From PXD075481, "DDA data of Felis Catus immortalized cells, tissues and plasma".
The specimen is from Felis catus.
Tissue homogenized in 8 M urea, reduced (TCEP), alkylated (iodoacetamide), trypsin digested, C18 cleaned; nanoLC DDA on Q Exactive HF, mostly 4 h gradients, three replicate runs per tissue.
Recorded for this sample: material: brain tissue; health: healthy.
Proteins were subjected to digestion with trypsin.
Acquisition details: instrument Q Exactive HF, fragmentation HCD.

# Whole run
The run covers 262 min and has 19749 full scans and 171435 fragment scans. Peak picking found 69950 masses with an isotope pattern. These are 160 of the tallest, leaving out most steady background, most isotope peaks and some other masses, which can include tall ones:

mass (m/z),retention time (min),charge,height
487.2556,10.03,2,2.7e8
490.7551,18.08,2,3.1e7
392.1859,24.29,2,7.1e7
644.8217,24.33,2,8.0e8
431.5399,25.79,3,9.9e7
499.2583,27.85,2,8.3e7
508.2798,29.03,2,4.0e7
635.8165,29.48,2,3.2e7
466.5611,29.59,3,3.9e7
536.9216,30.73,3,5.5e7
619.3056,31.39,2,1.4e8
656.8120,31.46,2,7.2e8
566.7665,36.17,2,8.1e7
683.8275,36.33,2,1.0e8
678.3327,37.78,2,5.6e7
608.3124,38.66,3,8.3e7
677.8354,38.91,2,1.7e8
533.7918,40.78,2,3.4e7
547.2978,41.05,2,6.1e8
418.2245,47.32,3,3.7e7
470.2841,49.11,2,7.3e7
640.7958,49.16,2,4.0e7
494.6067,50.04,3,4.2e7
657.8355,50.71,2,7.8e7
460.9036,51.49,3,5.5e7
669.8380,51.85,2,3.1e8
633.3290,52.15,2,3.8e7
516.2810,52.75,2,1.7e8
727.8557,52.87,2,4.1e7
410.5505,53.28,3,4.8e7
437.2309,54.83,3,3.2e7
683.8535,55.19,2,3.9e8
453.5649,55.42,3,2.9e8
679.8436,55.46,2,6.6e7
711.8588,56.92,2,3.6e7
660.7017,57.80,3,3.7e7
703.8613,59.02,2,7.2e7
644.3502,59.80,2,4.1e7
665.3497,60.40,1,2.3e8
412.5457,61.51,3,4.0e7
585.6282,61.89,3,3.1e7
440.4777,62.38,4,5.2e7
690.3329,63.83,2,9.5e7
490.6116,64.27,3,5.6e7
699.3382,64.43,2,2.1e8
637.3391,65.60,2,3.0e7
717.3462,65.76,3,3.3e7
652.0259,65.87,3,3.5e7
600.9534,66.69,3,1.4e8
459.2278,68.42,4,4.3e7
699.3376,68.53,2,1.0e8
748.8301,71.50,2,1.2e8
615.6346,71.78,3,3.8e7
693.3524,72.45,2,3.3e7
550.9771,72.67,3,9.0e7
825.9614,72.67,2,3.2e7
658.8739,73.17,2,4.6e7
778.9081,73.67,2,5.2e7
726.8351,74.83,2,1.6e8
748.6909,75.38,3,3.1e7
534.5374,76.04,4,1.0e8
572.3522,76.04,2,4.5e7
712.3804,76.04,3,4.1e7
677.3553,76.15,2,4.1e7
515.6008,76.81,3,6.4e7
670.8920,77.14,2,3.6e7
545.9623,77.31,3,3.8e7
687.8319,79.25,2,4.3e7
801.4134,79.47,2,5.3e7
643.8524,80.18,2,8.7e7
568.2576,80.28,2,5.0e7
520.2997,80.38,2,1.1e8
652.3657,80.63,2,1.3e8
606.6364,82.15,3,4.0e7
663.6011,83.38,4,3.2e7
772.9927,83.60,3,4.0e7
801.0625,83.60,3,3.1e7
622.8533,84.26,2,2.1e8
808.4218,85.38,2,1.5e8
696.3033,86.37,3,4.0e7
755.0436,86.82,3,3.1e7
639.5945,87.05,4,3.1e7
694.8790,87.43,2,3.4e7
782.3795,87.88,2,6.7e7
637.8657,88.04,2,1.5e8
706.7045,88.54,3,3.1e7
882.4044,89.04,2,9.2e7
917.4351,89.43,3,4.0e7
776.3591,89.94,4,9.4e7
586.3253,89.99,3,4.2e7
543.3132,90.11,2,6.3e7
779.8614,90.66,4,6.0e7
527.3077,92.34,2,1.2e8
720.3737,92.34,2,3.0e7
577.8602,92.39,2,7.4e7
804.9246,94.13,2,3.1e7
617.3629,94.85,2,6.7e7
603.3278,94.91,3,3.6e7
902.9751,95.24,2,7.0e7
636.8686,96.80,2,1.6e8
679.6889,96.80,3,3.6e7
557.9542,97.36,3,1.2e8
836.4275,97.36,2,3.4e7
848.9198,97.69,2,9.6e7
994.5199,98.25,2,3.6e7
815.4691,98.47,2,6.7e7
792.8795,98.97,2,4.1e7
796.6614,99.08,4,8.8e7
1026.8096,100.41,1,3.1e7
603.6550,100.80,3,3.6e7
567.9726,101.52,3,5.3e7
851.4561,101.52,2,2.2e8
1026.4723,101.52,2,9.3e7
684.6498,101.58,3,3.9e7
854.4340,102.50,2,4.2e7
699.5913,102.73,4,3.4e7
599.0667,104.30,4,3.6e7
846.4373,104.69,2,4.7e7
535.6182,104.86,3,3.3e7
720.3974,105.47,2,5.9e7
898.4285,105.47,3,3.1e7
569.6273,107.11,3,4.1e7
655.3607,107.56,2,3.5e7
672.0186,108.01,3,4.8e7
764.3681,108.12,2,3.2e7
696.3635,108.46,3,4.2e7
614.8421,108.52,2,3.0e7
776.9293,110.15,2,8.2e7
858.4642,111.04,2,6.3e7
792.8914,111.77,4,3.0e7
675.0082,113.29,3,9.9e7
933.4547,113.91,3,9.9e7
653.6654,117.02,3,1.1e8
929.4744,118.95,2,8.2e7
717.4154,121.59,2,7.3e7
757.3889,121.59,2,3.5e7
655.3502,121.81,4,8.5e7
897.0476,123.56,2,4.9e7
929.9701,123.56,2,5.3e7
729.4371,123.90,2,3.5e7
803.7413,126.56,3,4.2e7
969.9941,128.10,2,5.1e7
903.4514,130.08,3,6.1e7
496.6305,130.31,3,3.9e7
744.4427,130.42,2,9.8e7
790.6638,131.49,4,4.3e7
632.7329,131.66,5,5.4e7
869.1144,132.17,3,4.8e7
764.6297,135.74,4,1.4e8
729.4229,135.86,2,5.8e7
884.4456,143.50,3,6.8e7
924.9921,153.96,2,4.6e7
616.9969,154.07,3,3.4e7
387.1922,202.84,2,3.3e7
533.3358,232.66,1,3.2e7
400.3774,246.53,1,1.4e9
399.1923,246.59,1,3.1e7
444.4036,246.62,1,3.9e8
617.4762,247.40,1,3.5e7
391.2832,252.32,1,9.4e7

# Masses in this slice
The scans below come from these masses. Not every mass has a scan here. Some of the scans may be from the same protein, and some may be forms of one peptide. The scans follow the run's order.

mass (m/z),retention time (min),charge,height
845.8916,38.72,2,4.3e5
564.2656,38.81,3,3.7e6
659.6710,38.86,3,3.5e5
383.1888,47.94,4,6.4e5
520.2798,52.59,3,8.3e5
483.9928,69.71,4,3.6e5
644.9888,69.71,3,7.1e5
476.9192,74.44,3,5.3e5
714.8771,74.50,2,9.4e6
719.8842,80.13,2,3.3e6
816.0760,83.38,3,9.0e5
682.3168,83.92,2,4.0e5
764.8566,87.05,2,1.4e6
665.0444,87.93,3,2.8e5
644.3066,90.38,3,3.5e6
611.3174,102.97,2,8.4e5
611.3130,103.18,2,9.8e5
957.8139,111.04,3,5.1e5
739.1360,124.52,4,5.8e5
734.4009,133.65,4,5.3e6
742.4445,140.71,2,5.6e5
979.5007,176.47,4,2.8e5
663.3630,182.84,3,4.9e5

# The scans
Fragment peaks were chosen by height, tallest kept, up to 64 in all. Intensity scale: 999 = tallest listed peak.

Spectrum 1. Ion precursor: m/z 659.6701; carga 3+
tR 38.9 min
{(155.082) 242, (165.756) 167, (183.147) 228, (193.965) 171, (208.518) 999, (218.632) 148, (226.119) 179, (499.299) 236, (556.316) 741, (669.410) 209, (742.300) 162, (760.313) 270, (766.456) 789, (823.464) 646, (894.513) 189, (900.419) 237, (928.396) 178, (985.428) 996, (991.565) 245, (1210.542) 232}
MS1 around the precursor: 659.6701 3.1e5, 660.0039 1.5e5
Best candidate: not identified
Several fragments fit a peptide of similar m/z: SGDRGETGPAGPAGPIGPVGAR [z=3] - y5 (499.299), y6 (556.316), y8 (766.456), y10 (894.513), b11 (985.428), y11 (991.565), b14 (1210.542)

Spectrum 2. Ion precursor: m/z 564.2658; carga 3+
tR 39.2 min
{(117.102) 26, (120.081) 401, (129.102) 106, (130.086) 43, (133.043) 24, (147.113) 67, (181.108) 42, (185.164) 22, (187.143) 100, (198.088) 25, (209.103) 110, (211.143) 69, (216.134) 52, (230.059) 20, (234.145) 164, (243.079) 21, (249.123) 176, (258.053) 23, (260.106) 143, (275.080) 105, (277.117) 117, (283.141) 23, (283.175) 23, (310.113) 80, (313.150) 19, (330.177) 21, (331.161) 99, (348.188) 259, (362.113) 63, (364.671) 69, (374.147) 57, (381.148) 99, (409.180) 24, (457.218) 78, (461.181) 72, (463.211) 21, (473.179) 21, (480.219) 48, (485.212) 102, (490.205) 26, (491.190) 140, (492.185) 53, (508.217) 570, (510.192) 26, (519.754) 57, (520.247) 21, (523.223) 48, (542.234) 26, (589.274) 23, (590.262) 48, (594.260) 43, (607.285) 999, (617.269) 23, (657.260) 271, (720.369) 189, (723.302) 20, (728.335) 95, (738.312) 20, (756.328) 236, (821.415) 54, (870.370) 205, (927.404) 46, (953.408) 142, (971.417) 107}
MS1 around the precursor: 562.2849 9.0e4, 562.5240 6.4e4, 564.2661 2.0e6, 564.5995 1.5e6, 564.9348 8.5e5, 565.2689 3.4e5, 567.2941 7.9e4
Best candidate: FEAHGDVNTIVC[+57.0215]NSK
Reliability: 99%
Annotation: immonium F (120.081), y1-H2O (129.102), y1-NH3 (130.086), immonium C(cam) (133.043), y1 (147.113), int AH-CO (181.108), int AH (209.103), y2-H2O (216.134), y2 (234.145), a2 (249.123), int VC[+57.0215] (260.106), int C[+57.0215]N (275.080), b2 (277.117), int HGD (310.113), y3-H2O (330.177), y3-NH3 (331.161), y3 (348.188), int C[+57.0215]NS (362.113), int VC[+57.0215]N (374.147), int AHGD (381.148), int HGDV (409.180), a4 (457.218), int VC[+57.0215]NS (461.181), b4 (485.212), y4-H2O (490.205), y4-NH3 (491.190), y4 (508.217), b5 (542.234), y5-H2O (589.274), y5-NH3 (590.262), y5 (607.285), b6 (657.260), y6 (720.369), a7 (728.335), b7-H2O (738.312), b7 (756.328), y7 (821.415), b8 (870.370), b9-H2O (953.408), b9 (971.417)

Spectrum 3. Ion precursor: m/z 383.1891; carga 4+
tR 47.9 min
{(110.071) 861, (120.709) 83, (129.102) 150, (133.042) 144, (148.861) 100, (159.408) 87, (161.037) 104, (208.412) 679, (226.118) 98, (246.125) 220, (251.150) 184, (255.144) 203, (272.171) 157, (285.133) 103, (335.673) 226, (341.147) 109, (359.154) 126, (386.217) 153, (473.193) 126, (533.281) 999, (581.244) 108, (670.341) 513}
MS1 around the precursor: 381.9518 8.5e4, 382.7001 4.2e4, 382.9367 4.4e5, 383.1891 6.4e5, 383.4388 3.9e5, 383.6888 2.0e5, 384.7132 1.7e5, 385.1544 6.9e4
Best candidate: DKDNLC[+57.0215]LHFNPR via the M+1 peak
Reliability: 98%
Annotation: immonium H (110.071), immonium C(cam) (133.042), b2-H2O (226.118), int LH (251.150), y2-NH3 (255.144), y2 (272.171), b5-NH3++ (285.133), y5++ (335.673), b3-H2O (341.147), b3 (359.154), y3 (386.217), b4 (473.193), y4 (533.281), y5 (670.341)

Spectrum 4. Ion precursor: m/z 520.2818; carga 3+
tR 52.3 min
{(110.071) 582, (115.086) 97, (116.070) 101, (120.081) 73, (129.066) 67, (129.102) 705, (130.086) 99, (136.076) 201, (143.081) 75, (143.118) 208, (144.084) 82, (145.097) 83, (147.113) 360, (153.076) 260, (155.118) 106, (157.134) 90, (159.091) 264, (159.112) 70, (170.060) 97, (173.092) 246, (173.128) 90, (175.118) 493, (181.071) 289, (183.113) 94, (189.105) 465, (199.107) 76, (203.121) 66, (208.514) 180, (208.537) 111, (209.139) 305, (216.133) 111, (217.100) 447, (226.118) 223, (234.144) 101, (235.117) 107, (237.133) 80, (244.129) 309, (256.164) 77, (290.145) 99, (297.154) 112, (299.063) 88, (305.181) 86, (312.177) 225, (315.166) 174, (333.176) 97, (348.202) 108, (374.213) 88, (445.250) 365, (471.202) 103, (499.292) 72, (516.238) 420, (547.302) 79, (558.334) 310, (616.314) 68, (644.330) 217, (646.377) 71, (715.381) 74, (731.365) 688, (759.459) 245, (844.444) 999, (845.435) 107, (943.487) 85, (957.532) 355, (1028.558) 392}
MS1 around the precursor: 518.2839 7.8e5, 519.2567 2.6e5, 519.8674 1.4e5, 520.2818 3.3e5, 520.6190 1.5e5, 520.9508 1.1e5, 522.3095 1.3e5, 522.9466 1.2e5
Best candidate: LCAATAAILSKPEDR
Reliability: 99%
Annotation: y1 (175.118), a2 (189.105), b2 (217.100), int AAT-H2O (226.118), int AAT (244.129), int AAI (256.164), y2 (290.145), int AATA (315.166), y4 (516.238), y5 (644.330), b8 (715.381), y6 (731.365), y7 (844.444), y8 (957.532), y9 (1028.558)

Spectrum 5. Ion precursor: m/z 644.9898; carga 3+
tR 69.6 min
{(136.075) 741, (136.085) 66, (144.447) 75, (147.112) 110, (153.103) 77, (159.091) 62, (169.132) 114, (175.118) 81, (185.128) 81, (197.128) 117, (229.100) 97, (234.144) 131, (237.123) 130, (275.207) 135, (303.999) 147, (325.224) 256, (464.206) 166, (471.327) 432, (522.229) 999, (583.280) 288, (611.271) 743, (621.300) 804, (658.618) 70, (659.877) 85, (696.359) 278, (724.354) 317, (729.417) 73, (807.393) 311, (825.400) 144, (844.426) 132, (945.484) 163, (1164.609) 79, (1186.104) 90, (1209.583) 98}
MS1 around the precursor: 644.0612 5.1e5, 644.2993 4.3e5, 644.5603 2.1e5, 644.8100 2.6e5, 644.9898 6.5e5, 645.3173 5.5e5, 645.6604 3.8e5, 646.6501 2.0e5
Best candidate: RGFCFITYTDEEPVKK
Reliability: 99%
Annotation: immonium Y (136.075), y1 (147.112), int PV-CO (169.132), int PV (197.128), y2 (275.207), int PVK (325.224), b4 (464.206), y4 (471.327), a5 (583.280), b5 (611.271), a6 (696.359), b6 (724.354), y6 (729.417), b7-H2O (807.393), b7 (825.400), y7 (844.426), y8 (945.484), y10 (1209.583)

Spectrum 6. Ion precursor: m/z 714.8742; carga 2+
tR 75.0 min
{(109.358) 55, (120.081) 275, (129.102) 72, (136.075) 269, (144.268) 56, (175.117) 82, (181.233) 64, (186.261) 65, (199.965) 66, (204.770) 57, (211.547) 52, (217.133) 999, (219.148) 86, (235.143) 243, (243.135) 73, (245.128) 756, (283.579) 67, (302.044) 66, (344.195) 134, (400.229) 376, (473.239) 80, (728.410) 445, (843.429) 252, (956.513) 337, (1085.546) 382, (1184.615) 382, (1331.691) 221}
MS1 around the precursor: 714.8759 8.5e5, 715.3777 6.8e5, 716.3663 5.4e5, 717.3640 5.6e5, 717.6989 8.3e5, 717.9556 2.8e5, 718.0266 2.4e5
Best candidate: PFVELDTNLPAGR
Reliability: 99%
Annotation: immonium F (120.081), y1 (175.117), a2 (217.133), int EL (243.135), b2 (245.128), b3 (344.195), y4 (400.229), b4 (473.239), y7 (728.410), y8 (843.429), y9 (956.513), y10 (1085.546), y11 (1184.615), y12 (1331.691)

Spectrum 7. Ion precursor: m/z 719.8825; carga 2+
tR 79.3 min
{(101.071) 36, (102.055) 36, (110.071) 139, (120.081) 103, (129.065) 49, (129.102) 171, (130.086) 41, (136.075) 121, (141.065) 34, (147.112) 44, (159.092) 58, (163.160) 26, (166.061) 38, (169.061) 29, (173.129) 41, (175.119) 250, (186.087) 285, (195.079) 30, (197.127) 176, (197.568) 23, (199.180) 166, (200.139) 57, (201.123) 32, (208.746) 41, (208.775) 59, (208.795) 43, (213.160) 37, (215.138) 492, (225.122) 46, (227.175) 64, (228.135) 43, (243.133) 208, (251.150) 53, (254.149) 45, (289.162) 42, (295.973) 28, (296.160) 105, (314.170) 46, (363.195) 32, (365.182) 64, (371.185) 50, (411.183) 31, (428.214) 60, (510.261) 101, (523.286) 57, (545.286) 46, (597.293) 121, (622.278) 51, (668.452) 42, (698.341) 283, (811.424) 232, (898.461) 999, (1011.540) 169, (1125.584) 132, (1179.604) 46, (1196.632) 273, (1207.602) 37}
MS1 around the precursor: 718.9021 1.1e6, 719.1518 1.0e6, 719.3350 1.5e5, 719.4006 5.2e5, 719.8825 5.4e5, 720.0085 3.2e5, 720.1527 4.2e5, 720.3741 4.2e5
Best candidate: EIANISITSFSTR
Reliability: 99%
Annotation: a1 (102.055), immonium F (120.081), int IS-CO (173.129), y1 (175.119), int AN (186.087), int NI-CO (200.139), int IS (201.123), a2 (215.138), b2-H2O (225.122), int NI (228.135), b2 (243.133), b3-H2O (296.160), b3 (314.170), y3 (363.195), b4-NH3 (411.183), b4 (428.214), y4 (510.261), b5-H2O (523.286), y5 (597.293), y6 (698.341), y7 (811.424), y8 (898.461), y9 (1011.540), y10 (1125.584), y11-NH3 (1179.604), y11 (1196.632)

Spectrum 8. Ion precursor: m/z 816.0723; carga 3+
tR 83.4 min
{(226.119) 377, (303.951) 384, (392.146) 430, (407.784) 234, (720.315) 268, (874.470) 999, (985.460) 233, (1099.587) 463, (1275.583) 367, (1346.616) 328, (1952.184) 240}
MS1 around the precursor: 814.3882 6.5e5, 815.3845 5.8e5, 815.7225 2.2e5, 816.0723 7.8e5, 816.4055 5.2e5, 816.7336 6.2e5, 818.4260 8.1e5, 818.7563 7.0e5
Best candidate: VGIYSPHTAYDAAPQGVNSWLAK via the M+1 peak
Reliability: 60%
Annotation: int PQ (226.119), y8 (874.470), y10 (1099.587), b12 (1275.583), b13 (1346.616)

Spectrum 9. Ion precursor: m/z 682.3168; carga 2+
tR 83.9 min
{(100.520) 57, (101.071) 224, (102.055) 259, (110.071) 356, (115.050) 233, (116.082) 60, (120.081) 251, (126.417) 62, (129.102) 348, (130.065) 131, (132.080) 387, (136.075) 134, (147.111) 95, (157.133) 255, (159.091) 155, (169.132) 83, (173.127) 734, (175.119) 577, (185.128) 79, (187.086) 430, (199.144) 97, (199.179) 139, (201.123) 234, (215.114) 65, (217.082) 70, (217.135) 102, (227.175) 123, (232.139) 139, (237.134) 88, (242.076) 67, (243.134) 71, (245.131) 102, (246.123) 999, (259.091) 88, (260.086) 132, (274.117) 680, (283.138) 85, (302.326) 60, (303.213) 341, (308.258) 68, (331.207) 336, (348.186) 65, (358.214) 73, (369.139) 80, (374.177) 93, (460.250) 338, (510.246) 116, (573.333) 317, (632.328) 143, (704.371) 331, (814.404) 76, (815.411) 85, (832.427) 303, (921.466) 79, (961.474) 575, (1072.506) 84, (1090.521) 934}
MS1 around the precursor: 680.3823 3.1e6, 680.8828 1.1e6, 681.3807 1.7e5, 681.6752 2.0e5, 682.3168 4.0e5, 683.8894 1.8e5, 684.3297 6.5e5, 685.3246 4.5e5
Best candidate: SWEEQMLEVGR
Reliability: 99%
Annotation: immonium Q (101.071), immonium E (102.055), immonium W (159.091), y1 (175.119), y2-NH3 (215.114), int ML-CO (217.135), y2 (232.139), int LE (243.134), int ML (245.131), a2 (246.123), int EE (259.091), b2 (274.117), y3 (331.207), y4 (460.250), y5 (573.333), y6 (704.371), y7-NH3 (815.411), y7 (832.427), y8 (961.474), y9-H2O (1072.506), y9 (1090.521)

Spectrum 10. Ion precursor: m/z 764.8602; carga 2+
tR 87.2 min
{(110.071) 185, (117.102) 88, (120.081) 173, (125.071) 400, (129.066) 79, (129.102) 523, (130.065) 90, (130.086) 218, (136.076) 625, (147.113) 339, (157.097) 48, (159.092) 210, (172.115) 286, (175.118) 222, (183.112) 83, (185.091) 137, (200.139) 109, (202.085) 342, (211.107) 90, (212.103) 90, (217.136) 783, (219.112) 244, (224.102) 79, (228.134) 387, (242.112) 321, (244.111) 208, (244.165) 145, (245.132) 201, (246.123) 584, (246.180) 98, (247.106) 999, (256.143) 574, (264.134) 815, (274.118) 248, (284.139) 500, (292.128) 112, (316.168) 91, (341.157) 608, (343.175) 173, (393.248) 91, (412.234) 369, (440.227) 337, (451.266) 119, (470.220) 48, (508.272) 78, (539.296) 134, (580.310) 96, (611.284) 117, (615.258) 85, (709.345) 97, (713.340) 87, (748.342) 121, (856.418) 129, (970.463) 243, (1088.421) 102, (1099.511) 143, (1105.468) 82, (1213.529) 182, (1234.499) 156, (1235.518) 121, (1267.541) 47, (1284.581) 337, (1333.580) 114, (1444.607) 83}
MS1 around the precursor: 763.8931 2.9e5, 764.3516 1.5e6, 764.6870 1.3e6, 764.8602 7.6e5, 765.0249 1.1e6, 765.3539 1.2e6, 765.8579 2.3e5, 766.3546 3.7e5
Best candidate: MLANENFEEYLR
Reliability: 99%
Annotation: immonium F (120.081), immonium Y (136.076), y1 (175.118), a2 (217.136), b2 (245.132), b3 (316.168), y3 (451.266), y4 (580.310), y5 (709.345), y6 (856.418), y7 (970.463), y8 (1099.511), y9 (1213.529), y10-NH3 (1267.541), y10 (1284.581)

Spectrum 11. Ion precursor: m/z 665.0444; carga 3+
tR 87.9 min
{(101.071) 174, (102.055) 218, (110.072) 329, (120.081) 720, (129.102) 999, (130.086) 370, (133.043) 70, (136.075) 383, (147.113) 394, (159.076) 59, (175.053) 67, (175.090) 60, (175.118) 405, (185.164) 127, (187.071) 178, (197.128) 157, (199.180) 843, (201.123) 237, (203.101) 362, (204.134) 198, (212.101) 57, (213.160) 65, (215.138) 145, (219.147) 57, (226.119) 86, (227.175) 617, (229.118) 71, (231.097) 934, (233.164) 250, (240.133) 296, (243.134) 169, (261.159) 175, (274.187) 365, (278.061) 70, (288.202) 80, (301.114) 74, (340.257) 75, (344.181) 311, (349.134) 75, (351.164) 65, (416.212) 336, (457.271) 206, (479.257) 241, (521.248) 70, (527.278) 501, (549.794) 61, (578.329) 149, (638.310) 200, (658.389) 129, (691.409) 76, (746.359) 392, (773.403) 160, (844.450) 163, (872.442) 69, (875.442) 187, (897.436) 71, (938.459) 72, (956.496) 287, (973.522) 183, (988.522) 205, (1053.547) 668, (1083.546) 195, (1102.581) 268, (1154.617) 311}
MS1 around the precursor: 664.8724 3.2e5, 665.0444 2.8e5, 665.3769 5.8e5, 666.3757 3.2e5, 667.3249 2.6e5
Best candidate: TEILLLEKPPLPQTGMGR
Reliability: 90%
Annotation: immonium Q (101.071), immonium E (102.055), y1 (175.118), a2 (203.101), b2 (231.097), int ILL (340.257), b3 (344.181), y5 (521.248), y10++ (527.278), y7 (746.359), y9 (956.496), y10 (1053.547)

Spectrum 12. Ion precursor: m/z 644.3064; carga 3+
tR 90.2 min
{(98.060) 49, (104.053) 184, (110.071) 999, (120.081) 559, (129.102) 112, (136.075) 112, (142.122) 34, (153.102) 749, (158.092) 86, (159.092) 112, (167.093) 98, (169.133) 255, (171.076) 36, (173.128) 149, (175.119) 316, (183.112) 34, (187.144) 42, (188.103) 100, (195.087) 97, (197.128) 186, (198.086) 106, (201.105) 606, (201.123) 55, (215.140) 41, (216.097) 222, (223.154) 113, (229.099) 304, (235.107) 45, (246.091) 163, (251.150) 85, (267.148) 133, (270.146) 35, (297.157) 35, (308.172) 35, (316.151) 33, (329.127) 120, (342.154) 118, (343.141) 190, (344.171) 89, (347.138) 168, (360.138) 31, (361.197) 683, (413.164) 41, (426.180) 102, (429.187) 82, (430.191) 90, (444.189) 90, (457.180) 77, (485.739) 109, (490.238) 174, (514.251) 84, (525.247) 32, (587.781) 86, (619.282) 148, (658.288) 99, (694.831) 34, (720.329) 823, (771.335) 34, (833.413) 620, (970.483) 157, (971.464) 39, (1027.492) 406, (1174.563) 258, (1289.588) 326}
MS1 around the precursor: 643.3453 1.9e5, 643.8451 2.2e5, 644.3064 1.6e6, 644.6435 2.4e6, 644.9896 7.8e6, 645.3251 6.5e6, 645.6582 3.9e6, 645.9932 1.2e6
Best candidate: VPMNTVDFGHITEEWR
Reliability: 99%
Annotation: immonium M (104.053), immonium H (110.071), immonium F (120.081), y1-NH3 (158.092), immonium W (159.092), int GH-CO (167.093), a2 (169.133), int TV-CO (173.128), y1 (175.119), int TV-H2O (183.112), int IT-CO (187.144), int NT-CO (188.103), int GH (195.087), b2 (197.128), int NT-H2O (198.086), int PM-CO (201.105), int TV (201.123), int IT (215.140), int NT (216.097), int HI-CO (223.154), int PM (229.099), int MN (246.091), int HI (251.150), int GHI (308.172), int TVD (316.151), int MNT-H2O (329.127), int FGH (342.154), int PMN (343.141), y2-NH3 (344.171), int MNT (347.138), int TEE (360.138), y2 (361.197), int NTVD (430.191), int PMNT (444.189), int DFGH (457.180), y7++ (485.739), y3 (490.238), y8++ (514.251), b5-H2O (525.247), y9++ (587.781), y4 (619.282), int PMNTVD (658.288), y11++ (694.831), y5 (720.329), y6 (833.413), y8 (1027.492), y9 (1174.563), y10 (1289.588)

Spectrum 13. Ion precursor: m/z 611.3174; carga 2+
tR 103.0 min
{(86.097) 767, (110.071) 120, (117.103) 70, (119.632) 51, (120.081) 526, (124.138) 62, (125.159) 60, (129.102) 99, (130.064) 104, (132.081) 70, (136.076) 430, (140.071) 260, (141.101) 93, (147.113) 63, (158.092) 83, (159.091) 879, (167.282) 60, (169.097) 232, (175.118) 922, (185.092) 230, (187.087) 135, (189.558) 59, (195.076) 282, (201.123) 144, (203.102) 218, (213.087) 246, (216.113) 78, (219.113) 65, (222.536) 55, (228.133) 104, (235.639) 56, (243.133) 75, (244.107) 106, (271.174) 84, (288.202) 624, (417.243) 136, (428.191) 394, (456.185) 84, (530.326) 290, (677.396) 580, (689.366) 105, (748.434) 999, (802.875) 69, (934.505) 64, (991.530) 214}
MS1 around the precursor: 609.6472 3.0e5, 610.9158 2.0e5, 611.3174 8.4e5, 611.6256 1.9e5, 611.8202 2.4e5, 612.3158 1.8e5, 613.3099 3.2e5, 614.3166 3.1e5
Best candidate: ETGWAFLELR
Reliability: 99%
Annotation: immonium L/I (86.097), immonium F (120.081), y1-NH3 (158.092), immonium W (159.091), y1 (175.118), a2 (203.102), b2-H2O (213.087), int GW-CO (216.113), int AF (219.113), int LE (243.133), int GW (244.107), y2-NH3 (271.174), y2 (288.202), y3 (417.243), b4-H2O (456.185), y4 (530.326), y5 (677.396), y6 (748.434), y7 (934.505), y8 (991.530)

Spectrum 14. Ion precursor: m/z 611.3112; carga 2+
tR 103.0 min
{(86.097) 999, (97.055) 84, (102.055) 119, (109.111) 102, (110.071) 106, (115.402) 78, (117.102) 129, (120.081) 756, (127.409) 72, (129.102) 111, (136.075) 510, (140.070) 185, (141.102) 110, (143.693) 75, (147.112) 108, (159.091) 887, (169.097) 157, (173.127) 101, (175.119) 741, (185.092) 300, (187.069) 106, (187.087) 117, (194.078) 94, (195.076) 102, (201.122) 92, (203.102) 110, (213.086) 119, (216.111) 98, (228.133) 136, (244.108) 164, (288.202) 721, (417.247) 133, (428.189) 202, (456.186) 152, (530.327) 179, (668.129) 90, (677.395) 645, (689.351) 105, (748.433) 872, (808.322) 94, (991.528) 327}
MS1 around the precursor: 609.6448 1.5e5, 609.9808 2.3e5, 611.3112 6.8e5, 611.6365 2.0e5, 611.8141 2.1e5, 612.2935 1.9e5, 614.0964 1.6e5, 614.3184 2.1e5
The same precursor as scan 13 and at about the same time. Shared peaks include scan 13's y1, y2, y3, y4, y5, y6 and y8.
Best candidate: ETGWAFLELR
Reliability: 99%
Annotation: immonium L/I (86.097), a1 (102.055), immonium F (120.081), immonium W (159.091), y1 (175.119), a2 (203.102), b2-H2O (213.086), int GW-CO (216.111), int GW (244.108), y2 (288.202), y3 (417.247), b4-H2O (456.186), y4 (530.327), y5 (677.395), y6 (748.433), y8 (991.528)

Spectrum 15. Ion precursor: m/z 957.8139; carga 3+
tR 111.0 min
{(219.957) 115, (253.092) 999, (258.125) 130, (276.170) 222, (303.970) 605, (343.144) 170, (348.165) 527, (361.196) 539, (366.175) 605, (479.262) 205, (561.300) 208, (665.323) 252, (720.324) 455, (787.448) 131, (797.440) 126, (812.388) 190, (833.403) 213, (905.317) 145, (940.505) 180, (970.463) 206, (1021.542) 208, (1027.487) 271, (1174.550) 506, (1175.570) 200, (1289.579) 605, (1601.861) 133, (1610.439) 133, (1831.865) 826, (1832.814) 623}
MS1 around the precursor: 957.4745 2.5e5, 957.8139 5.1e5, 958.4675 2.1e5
Compared with scan 12, this peptide measures about 940.52 Da heavier. The peaks in common include scan 12's y2, y5, y6, y8, y9 and y10.
Best candidate: HDIIGEFKVPMN[+0.9840]TVDFGHITEEWR
Reliability: 70%
Runners-up: HDIIGEFKVPMNTVDFGHITEEWR via the M+1 peak (confidence 20%)
Annotation (top candidate): b2 (253.092), int FK (276.170), b3-H2O (348.165), y2 (361.196), b3 (366.175), b4 (479.262), b6 (665.323), y5 (720.324), b7 (812.388), y6 (833.403), y7 (970.463), b9-H2O (1021.542), y8 (1027.487), y9 (1174.550), y10 (1289.579), y15 (1832.814)

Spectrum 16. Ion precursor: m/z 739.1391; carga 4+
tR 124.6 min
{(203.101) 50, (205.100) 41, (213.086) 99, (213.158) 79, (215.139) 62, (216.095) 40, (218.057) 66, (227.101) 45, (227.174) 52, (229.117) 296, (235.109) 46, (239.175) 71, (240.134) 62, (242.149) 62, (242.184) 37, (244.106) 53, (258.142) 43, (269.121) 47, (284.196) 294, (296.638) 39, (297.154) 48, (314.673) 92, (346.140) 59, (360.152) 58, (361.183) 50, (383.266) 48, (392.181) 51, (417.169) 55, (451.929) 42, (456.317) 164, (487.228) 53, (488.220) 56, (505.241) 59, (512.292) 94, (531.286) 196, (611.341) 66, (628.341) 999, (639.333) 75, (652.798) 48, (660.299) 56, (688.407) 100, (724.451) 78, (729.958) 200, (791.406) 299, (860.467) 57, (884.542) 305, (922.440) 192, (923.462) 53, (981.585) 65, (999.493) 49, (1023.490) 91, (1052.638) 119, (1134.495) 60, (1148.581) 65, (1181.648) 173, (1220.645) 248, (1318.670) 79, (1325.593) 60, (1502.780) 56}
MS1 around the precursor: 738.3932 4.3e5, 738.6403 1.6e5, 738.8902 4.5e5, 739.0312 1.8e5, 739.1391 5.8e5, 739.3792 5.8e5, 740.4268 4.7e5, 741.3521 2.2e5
Best candidate: VALVLSGC[+57.0215]GVYDGTELHEASAVLVHLSR via the M+1 peak
Reliability: 90%
Annotation: y6+++ (242.149), b3 (284.196), b4 (383.266), y4 (512.292), y6 (724.451), y9 (981.585), y10 (1052.638), y11 (1181.648)

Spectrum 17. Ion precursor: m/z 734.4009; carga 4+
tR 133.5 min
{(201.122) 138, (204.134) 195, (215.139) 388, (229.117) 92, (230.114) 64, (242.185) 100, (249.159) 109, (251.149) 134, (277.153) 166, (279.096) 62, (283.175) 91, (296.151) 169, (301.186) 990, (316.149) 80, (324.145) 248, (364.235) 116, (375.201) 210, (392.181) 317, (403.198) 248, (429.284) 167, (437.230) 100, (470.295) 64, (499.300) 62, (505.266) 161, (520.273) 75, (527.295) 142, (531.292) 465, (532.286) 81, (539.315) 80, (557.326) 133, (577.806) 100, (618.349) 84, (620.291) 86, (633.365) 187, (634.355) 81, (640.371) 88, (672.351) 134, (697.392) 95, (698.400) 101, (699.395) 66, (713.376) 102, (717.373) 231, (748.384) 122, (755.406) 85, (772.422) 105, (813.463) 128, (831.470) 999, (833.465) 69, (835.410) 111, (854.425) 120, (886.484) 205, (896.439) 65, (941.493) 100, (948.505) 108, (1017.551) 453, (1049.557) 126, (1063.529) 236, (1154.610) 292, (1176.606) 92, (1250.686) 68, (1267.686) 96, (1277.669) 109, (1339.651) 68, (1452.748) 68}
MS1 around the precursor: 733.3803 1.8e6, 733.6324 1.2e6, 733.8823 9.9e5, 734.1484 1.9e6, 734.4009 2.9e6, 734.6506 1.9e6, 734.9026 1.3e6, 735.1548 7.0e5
Best candidate: unidentified

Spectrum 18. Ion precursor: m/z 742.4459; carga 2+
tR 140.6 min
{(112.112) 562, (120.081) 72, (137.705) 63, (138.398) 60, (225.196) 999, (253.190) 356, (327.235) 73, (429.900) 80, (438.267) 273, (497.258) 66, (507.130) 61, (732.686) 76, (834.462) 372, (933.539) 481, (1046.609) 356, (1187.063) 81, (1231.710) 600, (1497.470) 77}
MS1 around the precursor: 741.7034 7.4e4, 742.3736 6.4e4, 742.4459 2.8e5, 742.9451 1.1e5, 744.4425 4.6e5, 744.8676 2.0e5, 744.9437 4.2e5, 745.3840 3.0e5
Best candidate: VRPSHRSLLYKK
Reliability: 60%
Annotation: y3 (438.267), b8 (933.539), b9 (1046.609)

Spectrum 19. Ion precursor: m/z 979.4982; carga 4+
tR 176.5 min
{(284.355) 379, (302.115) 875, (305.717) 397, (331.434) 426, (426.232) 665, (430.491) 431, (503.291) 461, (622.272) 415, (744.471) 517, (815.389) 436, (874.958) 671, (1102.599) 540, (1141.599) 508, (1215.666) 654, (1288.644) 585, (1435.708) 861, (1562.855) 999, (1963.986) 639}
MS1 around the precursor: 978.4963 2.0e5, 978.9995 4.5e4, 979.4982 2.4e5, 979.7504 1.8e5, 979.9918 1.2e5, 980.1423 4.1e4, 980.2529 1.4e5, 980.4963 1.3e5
Best candidate: TSMFPSLQYLVVNDNQISQWSFINELDKLQSLR via the M+1 peak
Reliability: 30%
Runners-up: TSMFPSLQYLVVNDN[+0.9840]QISQWSFINELDKLQSLR (confidence 10%); TSMFPSLQYLVVN[+0.9840]DNQISQWSFINELDKLQSLR (confidence 10%)
Annotation (top candidate): b3-H2O (302.115), int PSLQ (426.232), y4 (503.291), y6 (744.471), y14++ (874.958), y10 (1215.666), y13 (1562.855), y16 (1963.986)

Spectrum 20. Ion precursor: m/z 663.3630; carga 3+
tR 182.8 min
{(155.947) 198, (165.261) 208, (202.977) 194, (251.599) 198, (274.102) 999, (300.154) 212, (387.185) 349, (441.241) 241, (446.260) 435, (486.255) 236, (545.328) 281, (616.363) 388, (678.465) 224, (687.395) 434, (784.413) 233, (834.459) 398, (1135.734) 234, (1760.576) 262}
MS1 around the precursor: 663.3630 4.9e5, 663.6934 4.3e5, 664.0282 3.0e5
Best candidate: SGELVVQALEQFAAVVEAK
Reliability: 99%
Annotation: b3 (274.102), int GEL (300.154), b4 (387.185), y4 (446.260), b5 (486.255), y5 (545.328), y6 (616.363), y7 (687.395), b8 (784.413), y8 (834.459)

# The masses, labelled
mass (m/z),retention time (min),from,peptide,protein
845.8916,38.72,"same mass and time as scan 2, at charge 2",FEAHGDVNTIVC[+57.0215]NSK,LGALS1
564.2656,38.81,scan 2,FEAHGDVNTIVC[+57.0215]NSK,LGALS1
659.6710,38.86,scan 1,no label,-
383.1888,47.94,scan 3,DKDNLC[+57.0215]LHFNPR via the M+1 peak,LGALS1
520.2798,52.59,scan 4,LCAATAAILSKPEDR,DDT
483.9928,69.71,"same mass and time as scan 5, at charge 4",RGFCFITYTDEEPVKK,HNRNPDL
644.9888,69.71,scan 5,RGFCFITYTDEEPVKK,HNRNPDL
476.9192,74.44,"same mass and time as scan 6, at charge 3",PFVELDTNLPAGR,DDT
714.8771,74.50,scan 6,PFVELDTNLPAGR,DDT
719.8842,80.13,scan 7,EIANISITSFSTR,NIF3L1
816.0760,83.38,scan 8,VGIYSPHTAYDAAPQGVNSWLAK via the M+1 peak (uncertain),"NIF3L1, if the peptide is right"
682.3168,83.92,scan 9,SWEEQMLEVGR,TFAM
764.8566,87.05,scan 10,MLANENFEEYLR,RBP1
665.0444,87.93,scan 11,TEILLLEKPPLPQTGMGR,NIF3L1
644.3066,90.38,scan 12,VPMNTVDFGHITEEWR,SYT1
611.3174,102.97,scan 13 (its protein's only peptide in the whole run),ETGWAFLELR,PLBD2 (rests on one peptide)
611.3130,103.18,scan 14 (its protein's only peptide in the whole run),ETGWAFLELR,PLBD2 (rests on one peptide)
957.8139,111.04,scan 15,HDIIGEFKVPMN[+0.9840]TVDFGHITEEWR (uncertain),SYT1
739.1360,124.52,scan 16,VALVLSGC[+57.0215]GVYDGTELHEASAVLVHLSR via the M+1 peak,"ES1 protein homolog, mitochondrial (A0ABI7YWJ1)"
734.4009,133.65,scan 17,no label,-
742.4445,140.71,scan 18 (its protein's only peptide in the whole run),VRPSHRSLLYKK (uncertain),"CDGSH iron-sulfur domain-containing protein 2 (A0ABI8A1S0), if the peptide is right (rests on one peptide)"
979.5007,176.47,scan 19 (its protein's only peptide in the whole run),TSMFPSLQYLVVNDNQISQWSFINELDKLQSLR via the M+1 peak (only a guess),"TBCE, if the peptide is right (rests on one peptide)"
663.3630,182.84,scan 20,SGELVVQALEQFAAVVEAK,ACADVL

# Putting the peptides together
- Scans 2 and 3: 2 peptides of Galectin (LGALS1, A0ABI8A295). These scans cover residues 103-129 of its 200 residues.
- Scans 4 and 6: 2 peptides of D-dopachrome decarboxylase (DDT, M3WBD6). These scans cover residues 2-14 and 23-37 of its 118 residues.
- Scans 7 and 11: 2 peptides of NIF3-like protein 1 (NIF3L1, A0ABI7ZZB8). These scans cover residues 187-199 and 234-251 of its 376 residues. Scan 8 may belong here too.
- Scans 12 and 15: 2 peptides of Synaptotagmin (SYT1, A0ABI7X330). These scans cover residues 285-308 of its 469 residues.